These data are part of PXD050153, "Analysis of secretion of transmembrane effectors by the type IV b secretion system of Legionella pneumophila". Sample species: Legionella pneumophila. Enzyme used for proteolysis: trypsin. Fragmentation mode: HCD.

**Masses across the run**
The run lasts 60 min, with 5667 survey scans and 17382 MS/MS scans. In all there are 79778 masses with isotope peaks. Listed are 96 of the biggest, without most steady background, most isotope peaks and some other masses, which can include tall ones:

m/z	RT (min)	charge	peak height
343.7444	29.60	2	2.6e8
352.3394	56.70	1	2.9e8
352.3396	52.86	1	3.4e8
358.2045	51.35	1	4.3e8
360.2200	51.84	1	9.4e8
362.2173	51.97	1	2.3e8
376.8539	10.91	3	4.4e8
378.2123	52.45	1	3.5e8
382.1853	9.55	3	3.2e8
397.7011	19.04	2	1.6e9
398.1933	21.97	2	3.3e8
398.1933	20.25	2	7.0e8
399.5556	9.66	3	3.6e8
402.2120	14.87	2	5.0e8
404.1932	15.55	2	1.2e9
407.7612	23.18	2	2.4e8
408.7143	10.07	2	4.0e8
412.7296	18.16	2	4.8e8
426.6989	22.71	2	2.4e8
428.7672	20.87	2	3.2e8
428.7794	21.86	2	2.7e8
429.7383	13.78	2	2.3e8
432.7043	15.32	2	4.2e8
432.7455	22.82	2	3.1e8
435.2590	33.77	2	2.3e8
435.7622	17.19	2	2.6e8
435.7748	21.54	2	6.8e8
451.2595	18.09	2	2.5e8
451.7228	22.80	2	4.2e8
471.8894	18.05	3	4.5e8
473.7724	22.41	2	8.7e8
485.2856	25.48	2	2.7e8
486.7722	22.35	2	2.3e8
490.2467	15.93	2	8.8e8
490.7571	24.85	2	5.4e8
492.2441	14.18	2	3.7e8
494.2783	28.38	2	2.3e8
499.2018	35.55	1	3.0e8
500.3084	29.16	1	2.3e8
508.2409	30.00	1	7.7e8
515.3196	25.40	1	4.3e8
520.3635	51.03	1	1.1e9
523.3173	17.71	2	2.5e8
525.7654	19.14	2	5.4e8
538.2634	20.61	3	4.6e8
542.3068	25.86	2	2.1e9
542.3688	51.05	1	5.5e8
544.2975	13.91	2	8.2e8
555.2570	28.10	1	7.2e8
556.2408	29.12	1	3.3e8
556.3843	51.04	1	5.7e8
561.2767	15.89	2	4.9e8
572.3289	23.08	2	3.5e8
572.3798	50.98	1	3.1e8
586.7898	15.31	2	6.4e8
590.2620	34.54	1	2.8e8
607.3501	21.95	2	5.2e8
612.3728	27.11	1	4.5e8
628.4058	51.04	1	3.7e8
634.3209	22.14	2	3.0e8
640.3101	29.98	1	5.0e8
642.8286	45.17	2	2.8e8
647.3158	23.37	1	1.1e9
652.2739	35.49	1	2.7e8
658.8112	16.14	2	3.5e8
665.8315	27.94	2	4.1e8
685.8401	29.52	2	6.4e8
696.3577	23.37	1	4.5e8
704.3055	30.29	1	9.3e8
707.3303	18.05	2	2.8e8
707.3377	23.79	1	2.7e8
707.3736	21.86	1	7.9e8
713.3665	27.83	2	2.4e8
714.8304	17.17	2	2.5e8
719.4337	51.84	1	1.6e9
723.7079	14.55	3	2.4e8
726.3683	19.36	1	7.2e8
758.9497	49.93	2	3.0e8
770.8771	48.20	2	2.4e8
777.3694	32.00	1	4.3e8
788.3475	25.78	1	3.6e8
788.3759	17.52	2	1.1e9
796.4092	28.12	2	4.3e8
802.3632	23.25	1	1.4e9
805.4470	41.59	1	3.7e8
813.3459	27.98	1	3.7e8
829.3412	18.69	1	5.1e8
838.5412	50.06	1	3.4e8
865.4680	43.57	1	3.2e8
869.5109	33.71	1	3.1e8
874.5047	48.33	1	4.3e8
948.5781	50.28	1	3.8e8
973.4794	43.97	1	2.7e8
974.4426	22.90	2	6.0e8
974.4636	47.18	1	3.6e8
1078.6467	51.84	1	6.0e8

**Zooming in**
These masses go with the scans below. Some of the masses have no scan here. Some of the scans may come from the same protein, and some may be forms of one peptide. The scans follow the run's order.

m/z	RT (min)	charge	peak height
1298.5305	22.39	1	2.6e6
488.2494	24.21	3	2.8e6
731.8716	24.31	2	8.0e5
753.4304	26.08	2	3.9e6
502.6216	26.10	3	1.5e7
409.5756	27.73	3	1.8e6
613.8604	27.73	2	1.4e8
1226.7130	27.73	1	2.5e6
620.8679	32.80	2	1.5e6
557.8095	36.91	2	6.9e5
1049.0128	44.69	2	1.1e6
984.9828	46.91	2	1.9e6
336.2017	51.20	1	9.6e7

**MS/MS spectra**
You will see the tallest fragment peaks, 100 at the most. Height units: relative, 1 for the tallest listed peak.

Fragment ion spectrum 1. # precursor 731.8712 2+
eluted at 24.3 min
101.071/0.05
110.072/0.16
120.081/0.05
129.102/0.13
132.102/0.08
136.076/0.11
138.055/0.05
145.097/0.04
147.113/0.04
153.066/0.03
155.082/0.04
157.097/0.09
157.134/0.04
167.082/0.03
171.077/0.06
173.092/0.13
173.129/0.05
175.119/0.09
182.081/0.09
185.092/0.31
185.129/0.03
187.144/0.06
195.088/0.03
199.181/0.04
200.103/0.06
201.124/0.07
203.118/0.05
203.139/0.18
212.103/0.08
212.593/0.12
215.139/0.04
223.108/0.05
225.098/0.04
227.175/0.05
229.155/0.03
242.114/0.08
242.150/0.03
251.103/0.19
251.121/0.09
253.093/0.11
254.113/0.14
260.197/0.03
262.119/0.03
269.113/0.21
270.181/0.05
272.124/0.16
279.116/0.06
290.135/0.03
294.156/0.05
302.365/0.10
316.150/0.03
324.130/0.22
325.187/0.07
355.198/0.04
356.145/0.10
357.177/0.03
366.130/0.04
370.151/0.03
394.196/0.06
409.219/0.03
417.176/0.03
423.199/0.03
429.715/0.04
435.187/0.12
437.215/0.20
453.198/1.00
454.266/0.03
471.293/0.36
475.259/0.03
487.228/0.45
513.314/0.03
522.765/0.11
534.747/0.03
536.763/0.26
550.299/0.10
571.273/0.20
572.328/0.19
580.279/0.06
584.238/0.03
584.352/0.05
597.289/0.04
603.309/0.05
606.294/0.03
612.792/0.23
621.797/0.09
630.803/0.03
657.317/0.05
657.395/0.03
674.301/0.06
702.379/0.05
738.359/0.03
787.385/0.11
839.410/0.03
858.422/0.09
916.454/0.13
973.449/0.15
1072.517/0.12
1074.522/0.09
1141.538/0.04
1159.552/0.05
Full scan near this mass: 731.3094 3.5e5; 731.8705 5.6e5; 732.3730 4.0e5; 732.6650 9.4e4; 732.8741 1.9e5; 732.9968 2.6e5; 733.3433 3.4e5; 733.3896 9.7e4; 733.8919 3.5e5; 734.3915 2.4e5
Explained peaks: y1 +L at 132.102, y2 +A at 203.139, b2 +GV at 157.097, b3 +H at 294.156, b4 +E at 423.199, b6 +NH at 674.301, b7 +L at 787.385, b7(2+) at 394.196, b8 +A at 858.422, b8(2+) at 429.715, b9 +D at 973.449, b9(2+) at 487.228, b10 +V at 1072.517, b10(2+) at 536.763, b11 +S at 1159.552, b11(2+) at 580.279, b12(2+) +T at 630.803, y2-18 at 185.129, b11-18 at 1141.538, b11-18(2+) at 571.273, b12-18(2+) at 621.797, b13-18(2+) at 657.317, a2 at 129.102, int HLAD at 437.215, imm(H) at 110.072
Best candidate: GVHENHLADVSTAL
ID confidence: 99%

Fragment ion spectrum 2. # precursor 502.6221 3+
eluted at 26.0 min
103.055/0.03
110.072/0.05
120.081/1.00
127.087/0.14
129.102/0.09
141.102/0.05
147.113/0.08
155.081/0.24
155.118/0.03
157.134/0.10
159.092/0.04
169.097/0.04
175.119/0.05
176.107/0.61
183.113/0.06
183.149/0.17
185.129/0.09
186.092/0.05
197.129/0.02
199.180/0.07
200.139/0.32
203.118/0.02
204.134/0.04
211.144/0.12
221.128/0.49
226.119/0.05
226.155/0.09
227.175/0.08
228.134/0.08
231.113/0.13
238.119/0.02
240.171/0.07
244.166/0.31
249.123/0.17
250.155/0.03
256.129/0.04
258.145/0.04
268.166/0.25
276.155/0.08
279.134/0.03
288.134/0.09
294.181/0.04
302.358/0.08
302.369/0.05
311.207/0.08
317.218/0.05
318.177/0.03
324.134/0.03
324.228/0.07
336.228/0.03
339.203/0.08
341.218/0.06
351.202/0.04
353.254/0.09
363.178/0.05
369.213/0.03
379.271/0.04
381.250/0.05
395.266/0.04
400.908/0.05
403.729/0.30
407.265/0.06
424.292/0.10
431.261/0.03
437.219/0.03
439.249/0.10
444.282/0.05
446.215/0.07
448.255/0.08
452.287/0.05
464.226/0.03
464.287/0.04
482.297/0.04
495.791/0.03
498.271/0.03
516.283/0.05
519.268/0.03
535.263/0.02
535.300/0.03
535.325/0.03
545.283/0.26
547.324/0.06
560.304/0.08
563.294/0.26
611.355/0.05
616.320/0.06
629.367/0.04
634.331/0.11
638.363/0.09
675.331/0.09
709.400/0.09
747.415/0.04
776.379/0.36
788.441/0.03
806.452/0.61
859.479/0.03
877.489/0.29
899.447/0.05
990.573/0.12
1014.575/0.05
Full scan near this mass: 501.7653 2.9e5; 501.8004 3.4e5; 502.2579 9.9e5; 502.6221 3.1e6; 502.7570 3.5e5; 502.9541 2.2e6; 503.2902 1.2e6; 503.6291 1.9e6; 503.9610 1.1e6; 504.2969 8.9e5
Explained peaks: y1 +K at 147.113, y2 +P at 244.166, y4 +TV at 444.282, y6 +GH at 638.363, y7 +A at 709.400, y8 +P at 806.452, y8(2+) at 403.729, y9 +A at 877.489, y9(2+) at 439.249, y10 +L at 990.573, y10(2+) at 495.791, y12(3+) +PL at 400.908, b2 +FT at 249.123, b5 +GPL at 516.283, b6 +L at 629.367, y1-18 at 129.102, y2-18 at 226.155, y8-18 at 788.441, y9-18 at 859.479, b2-18 at 231.113, b3-18 at 288.134, b5-18 at 498.271, b6-18 at 611.355, a2 at 221.128, int GP-28 at 127.087, int AP-28 at 141.102, int GP at 155.081, int LA-28 at 157.134, int AP at 169.097, int PL-28 at 183.149, int LA at 185.129, int VP at 197.129, int LL-28 at 199.180, int PL at 211.144, int PAG at 226.119, int LL at 227.175, int TGP-18 at 238.119, int TGP at 256.129, int GPL at 268.166, int PLL at 324.228, int PAGH at 363.178, int TGPL at 369.213, int GPLL at 381.250, int PLLA at 395.266, int PAGHT at 464.226, int PAGHTV at 563.294, imm(H) at 110.072, imm(F) at 120.081
Best candidate: FTGPLLAPAGHTVPK
ID confidence: 99%

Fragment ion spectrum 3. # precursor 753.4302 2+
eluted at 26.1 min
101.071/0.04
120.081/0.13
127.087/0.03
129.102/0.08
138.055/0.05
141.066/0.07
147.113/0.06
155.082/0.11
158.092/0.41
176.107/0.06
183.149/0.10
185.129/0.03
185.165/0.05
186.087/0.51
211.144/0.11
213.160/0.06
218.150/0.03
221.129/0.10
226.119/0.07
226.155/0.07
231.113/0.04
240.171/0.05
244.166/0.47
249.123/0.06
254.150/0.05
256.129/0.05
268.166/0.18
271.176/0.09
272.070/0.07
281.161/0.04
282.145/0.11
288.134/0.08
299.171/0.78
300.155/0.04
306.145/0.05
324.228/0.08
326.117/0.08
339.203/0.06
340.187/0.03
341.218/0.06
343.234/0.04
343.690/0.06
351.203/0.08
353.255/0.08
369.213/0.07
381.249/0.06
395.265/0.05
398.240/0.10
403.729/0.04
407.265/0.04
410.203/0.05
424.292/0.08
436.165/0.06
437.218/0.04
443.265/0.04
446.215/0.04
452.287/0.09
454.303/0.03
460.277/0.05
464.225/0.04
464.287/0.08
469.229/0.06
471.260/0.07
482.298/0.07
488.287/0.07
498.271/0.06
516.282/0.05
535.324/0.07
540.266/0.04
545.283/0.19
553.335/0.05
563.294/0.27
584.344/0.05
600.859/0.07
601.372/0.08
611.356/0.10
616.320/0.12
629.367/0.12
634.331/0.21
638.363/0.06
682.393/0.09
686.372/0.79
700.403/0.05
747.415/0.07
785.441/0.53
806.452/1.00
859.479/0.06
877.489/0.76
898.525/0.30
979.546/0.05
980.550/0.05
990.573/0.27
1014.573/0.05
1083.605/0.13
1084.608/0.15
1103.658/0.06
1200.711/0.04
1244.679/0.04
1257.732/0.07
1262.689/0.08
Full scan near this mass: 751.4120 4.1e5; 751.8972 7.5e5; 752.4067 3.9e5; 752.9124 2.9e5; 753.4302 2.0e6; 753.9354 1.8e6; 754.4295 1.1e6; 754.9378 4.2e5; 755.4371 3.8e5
Same neutral mass as scan 2, in a different charge state and at about the same time. The peaks in common include scan 2's b6, y1, y2, y6, y8, y8(2+), y9 and y10.
Explained peaks: y1 +K at 147.113, y2 +P at 244.166, y3 +V at 343.234, y6 +GHT at 638.363, y8 +PA at 806.452, y8(2+) at 403.729, y9 +A at 877.489, y10 +L at 990.573, y11 +L at 1103.658, y12 +P at 1200.711, y12(2+) at 600.859, y13 +G at 1257.732, b2 +FT at 249.123, b3 +G at 306.145, b5 +PL at 516.282, b6 +L at 629.367, b7 +A at 700.403, b13 at 1262.689, y1-18 at 129.102, y2-18 at 226.155, y9-18 at 859.479, b2-18 at 231.113, b3-18 at 288.134, b5-18 at 498.271, b6-18 at 611.356, b7-18 at 682.393, b13-18 at 1244.679, a2 at 221.129, a5 at 488.287, a6 at 601.372, int PAG at 226.119, int TGP at 256.129, int GPL at 268.166, int PLL at 324.228, int TGPL at 369.213, int GPLL at 381.249, int PLLA at 395.265, int PAGHT at 464.225, int PAGHTV at 563.294, imm(F) at 120.081
Best candidate: FTGPLLAPAGHTVPK
ID confidence: 99%

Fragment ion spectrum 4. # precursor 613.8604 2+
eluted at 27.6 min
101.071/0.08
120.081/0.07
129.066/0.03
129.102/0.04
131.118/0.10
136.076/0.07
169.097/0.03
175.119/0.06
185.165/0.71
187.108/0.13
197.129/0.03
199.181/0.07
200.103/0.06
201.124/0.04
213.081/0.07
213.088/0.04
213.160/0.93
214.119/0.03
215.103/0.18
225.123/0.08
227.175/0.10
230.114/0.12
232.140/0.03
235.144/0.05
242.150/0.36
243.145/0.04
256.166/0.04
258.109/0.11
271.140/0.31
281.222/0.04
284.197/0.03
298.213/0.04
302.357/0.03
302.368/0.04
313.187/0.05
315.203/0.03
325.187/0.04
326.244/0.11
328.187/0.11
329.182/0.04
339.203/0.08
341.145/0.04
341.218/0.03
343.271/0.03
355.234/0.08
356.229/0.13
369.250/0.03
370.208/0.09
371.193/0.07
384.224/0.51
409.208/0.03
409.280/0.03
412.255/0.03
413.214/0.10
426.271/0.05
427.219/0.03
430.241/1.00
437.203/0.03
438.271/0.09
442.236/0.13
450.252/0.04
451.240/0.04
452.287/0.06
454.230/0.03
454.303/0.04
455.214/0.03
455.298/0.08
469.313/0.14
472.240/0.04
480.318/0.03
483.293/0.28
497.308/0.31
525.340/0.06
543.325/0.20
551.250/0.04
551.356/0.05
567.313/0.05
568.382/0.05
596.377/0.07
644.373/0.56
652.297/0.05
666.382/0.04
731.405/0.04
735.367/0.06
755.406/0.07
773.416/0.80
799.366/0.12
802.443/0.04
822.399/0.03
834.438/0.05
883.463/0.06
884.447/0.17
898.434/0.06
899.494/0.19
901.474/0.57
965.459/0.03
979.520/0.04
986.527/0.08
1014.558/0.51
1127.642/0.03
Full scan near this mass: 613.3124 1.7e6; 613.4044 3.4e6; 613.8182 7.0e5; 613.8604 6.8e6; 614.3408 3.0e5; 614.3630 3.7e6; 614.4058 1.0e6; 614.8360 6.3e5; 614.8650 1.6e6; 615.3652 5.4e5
Explained peaks: y1 +R at 175.119, y2 +G at 232.140, y4 +PT at 430.241, y5 +I at 543.325, y6 +T at 644.373, y7 +E at 773.416, y8 +Q at 901.474, y8(2+) at 451.240, y9 +L at 1014.558, y10 +L at 1127.642, b2 +VL at 213.160, b3 +L at 326.244, b4 +Q at 454.303, y4-17 at 413.214, y7-18 at 755.406, y8-18 at 883.463, y8-17 at 884.447, y8-18(2+) at 442.236, b6-18 at 666.382, a2 at 185.165, int LL-28 at 199.181, int LL at 227.175, int QE-28 at 230.114, int LQ at 242.150, int QE at 258.109, int LLQ at 355.234, int LQE at 371.193, int LQET at 472.240, imm(Q) at 101.071
Best candidate: VLLQETIPTGR
ID confidence: 99%

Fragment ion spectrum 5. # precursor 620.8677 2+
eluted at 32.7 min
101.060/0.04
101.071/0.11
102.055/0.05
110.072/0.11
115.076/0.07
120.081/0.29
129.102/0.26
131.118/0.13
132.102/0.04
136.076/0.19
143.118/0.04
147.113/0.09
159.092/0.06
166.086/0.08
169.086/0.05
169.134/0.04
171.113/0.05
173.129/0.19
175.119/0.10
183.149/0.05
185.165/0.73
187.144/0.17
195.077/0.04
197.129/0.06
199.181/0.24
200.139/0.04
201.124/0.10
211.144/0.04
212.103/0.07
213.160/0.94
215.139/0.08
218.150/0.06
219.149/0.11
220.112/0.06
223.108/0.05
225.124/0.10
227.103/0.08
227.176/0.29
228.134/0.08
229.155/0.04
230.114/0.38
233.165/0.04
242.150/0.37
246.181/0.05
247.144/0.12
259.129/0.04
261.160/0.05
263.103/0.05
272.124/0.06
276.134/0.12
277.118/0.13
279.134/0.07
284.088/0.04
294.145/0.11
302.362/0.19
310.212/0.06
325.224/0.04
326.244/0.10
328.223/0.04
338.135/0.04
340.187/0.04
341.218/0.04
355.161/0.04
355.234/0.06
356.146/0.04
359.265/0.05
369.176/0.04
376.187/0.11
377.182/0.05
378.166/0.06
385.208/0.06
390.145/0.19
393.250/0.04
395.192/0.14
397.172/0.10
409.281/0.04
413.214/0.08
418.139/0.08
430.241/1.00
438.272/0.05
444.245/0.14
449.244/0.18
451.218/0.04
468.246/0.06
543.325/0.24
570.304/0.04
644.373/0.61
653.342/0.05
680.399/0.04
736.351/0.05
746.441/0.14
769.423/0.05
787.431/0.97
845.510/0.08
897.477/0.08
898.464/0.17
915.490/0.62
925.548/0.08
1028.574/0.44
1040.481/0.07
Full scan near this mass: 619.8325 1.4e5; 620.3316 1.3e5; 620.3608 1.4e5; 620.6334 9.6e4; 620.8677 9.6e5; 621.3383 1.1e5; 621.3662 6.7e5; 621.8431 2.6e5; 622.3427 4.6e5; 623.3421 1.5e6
Against scan 4, this peptide measures about 14.01 Da heavier. Shared peaks include scan 4's b2, b3, y1, y4, y5 and y6. Moved by the same mass: scan 4's y7 to 787.431, y8 to 915.490, y9 to 1028.574.
Explained peaks: y1 +R at 175.119, y4 +PTG at 430.241, y5 +I at 543.325, y6 +T at 644.373, y7 +E(me) at 787.431, y8 +Q at 915.490, y9 +L at 1028.574, b2 +VL at 213.160, b3 +L at 326.244, y4-17 at 413.214, y7-18 at 769.423, y8-18 at 897.477, y8-17 at 898.464, y8-18(2+) at 449.244, b6-18 at 680.399, a2 at 185.165, int IP-28 at 183.149, int TI-28 at 187.144, int TI-18 at 197.129, int LL-28 at 199.181, int IP at 211.144, int TI at 215.139, int LL at 227.176, int LQ at 242.150, int QE(me) at 272.124, int LLQ at 355.234, int LQE(me) at 385.208, imm(Q) at 101.071
Best candidate: VLLQE(me)TIPTGR
ID confidence: 90%

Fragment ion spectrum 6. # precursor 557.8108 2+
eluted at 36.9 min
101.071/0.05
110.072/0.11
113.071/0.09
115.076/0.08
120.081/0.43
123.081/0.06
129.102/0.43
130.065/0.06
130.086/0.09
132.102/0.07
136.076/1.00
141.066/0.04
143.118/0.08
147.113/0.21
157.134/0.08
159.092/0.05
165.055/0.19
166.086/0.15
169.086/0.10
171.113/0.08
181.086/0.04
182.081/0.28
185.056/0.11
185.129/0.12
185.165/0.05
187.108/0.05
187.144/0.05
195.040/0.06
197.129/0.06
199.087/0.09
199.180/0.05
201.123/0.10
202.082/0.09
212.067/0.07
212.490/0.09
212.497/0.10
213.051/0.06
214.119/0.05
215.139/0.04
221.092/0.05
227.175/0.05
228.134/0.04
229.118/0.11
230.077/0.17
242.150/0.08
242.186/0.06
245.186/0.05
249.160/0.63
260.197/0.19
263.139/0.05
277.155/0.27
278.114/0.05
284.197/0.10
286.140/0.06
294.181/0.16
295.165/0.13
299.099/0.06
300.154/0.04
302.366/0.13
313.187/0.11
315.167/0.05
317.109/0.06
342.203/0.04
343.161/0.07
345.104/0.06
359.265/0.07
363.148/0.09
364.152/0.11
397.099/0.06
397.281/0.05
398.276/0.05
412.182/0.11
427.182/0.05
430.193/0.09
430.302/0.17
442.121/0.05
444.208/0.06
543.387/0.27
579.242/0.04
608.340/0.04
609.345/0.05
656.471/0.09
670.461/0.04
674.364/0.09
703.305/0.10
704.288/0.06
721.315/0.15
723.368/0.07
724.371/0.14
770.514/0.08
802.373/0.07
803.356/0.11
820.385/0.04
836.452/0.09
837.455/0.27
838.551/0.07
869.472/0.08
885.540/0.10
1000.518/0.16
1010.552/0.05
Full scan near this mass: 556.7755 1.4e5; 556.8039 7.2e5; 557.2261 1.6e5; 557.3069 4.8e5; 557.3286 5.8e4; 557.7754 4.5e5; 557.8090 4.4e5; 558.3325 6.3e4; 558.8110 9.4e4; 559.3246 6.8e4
Explained peaks: y1 +K at 147.113, y2 +I at 260.197, y3 +V at 359.265, y4 +A at 430.302, y5 +L at 543.387, y6 +I at 656.471, y7 +N at 770.514, y8 +D at 885.540, b2 +DN at 230.077, b3 +D at 345.104, y1-18 at 129.102, y1-17 at 130.086, y2-18 at 242.186, b2-18 at 212.067, b2-17 at 213.051, b4-17 at 442.121, a2 at 202.082, a3 at 317.109
Best candidate: DNDNILAVIK
ID confidence: 99%

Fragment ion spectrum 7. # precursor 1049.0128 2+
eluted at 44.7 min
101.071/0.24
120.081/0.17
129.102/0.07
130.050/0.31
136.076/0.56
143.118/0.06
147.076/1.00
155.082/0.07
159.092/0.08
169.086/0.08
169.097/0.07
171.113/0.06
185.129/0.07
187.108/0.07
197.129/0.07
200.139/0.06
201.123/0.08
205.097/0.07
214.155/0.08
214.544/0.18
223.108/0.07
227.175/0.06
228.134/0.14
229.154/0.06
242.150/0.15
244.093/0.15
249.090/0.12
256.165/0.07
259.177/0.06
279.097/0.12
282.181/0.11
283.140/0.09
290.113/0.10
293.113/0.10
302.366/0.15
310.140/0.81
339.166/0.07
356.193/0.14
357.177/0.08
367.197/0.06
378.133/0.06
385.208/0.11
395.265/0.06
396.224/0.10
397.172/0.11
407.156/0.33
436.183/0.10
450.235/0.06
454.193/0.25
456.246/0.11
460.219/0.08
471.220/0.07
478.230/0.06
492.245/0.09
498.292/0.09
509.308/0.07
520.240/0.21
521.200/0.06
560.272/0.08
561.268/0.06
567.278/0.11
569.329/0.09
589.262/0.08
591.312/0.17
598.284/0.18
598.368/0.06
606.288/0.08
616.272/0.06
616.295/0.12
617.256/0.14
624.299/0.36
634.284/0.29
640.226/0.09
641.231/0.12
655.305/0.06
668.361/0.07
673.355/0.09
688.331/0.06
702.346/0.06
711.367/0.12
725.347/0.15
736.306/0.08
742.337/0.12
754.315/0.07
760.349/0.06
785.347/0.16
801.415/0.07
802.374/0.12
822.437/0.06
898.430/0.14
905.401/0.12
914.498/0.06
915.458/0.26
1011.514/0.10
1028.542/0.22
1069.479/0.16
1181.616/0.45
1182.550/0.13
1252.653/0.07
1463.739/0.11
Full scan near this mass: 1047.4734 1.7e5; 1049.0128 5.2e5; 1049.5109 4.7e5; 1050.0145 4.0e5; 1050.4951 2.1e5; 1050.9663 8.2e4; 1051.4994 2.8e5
Explained peaks: y1 +Q at 147.076, y2 +Y at 310.140, y3 +S at 397.172, y4 +G at 454.193, y5 +L at 567.278, y6 +G at 624.299, y7 +T at 725.347, y11 at 1069.479, y15 at 1463.739, b2 +YD at 279.097, b3 +Q at 407.156, b4 +L at 520.240, b5 +N at 634.284, b7 +PA at 802.374, b8 +L at 915.458, b9 +L at 1028.542, y1-17 at 130.050, y2-17 at 293.113, y4-18 at 436.183, y6-18 at 606.288, b5-18 at 616.272, b5-17 at 617.256, b7-17 at 785.347, b8-17 at 898.430, b9-17 at 1011.514, a4 at 492.245, int LG-28 at 143.118, int PA at 169.097, int LG at 171.113, int AL at 185.129, int LN-28 at 200.139, int QL-28 at 214.155, int LL at 227.175, int LN at 228.134, int QL at 242.150, int DQ at 244.093, int PAL at 282.181, int NPA at 283.140, int QLN at 356.193, int DQL at 357.177, int PALL at 395.265, int LNPA at 396.224, int DQLN at 471.220, imm(Q) at 101.071, imm(Y) at 136.076
Best candidate: YDQLNPALLGTDATGLGSYQ
ID confidence: 99%

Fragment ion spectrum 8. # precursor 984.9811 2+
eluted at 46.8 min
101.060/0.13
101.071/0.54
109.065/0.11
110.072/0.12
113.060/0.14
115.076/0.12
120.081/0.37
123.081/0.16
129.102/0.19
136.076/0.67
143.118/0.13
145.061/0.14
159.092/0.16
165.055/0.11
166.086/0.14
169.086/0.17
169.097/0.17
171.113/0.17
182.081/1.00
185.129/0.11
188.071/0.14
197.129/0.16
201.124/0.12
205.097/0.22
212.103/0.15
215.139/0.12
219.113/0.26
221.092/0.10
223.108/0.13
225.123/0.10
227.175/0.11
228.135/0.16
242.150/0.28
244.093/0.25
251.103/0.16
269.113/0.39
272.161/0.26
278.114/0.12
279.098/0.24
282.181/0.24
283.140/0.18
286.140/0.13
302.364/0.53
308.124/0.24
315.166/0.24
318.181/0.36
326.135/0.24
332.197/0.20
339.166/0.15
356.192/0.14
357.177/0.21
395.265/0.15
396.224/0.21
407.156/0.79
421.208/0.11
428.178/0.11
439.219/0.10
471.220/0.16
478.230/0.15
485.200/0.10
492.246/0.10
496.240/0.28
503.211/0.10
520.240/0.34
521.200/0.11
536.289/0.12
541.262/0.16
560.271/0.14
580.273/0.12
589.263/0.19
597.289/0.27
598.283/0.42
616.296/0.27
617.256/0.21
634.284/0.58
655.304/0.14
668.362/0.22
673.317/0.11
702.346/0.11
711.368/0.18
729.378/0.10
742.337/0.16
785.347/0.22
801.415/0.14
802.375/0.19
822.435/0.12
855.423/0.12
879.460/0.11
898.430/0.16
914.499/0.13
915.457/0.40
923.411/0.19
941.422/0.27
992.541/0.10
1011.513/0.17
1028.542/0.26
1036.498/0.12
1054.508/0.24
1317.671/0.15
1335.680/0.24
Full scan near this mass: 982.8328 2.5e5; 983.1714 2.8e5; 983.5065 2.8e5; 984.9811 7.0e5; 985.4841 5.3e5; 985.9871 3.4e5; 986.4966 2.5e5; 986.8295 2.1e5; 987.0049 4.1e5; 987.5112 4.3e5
Compared with scan 7, the neutral mass is about 128.06 Da lighter. The peaks in common include scan 7's b2, b3, b4, b5, b7, b8 and b9. Shifted by that mass: scan 7's y2 to 182.081 (y1 here), y3 to 269.113 (y2 here), y4 to 326.135 (y3 here), y5 to 439.219 (y4 here), y6 to 496.240 (y5 here).
Explained peaks: y1 +Y at 182.081, y2 +S at 269.113, y3 +G at 326.135, y4 +L at 439.219, y5 +G at 496.240, y6 +T at 597.289, y10 at 941.422, y11 +L at 1054.508, y14 +PAL at 1335.680, b2 +YD at 279.098, b3 +Q at 407.156, b4 +L at 520.240, b5 +N at 634.284, b7 +PA at 802.375, b8 +L at 915.457, b9 +L at 1028.542, y3-18 at 308.124, y4-18 at 421.208, y5-18 at 478.230, y10-18 at 923.411, y11-18 at 1036.498, y14-18 at 1317.671, b4-17 at 503.211, b5-17 at 617.256, b7-17 at 785.347, b8-17 at 898.430, b9-17 at 1011.513, a2 at 251.103, a4 at 492.246, int LG-28 at 143.118, int GS at 145.061, int PA at 169.097, int LG at 171.113, int AL at 185.129, int NP at 212.103, int LL at 227.175, int LN at 228.135, int QL at 242.150, int DQ at 244.093, int LGT at 272.161, int PAL at 282.181, int NPA at 283.140, int GLGS at 315.166, int QLN at 356.192, int DQL at 357.177, int PALL at 395.265, int LNPA at 396.224, int DQLN at 471.220, imm(Q) at 101.071, imm(Y) at 136.076
Best candidate: YDQLNPALLGTDATGLGSY
ID confidence: 99%

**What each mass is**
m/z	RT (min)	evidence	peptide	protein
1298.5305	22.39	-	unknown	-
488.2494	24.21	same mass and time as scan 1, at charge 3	GVHENHLADVSTAL	Fe-S protein (A0AAN5PL69)
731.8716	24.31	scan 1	GVHENHLADVSTAL	Fe-S protein (A0AAN5PL69)
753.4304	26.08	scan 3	FTGPLLAPAGHTVPK	Fe-S protein (A0AAN5PL69)
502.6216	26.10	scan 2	FTGPLLAPAGHTVPK	Fe-S protein (A0AAN5PL69)
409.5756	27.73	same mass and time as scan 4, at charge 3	VLLQETIPTGR	Fe-S protein (A0AAN5PL69)
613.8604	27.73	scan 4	VLLQETIPTGR	Fe-S protein (A0AAN5PL69)
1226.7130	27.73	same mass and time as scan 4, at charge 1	VLLQETIPTGR	Fe-S protein (A0AAN5PL69)
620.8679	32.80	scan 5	VLLQE(me)TIPTGR	Fe-S protein (A0AAN5PL69)
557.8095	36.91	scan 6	DNDNILAVIK	SDR family NAD(P)-dependent oxidoreductase (A0AAN5T143)
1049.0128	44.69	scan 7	YDQLNPALLGTDATGLGSYQ	Fe-S protein (A0AAN5PL69)
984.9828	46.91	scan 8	YDQLNPALLGTDATGLGSY	Fe-S protein (A0AAN5PL69)
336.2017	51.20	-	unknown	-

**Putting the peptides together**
- Scans 1, 2, 3, 4, 5, 7 and 8: 5 peptides of Fe-S protein (JBJ86_12340, A0AAN5PL69). These scans cover residues 32-46, 108-121 and 139-169 of its 333 residues.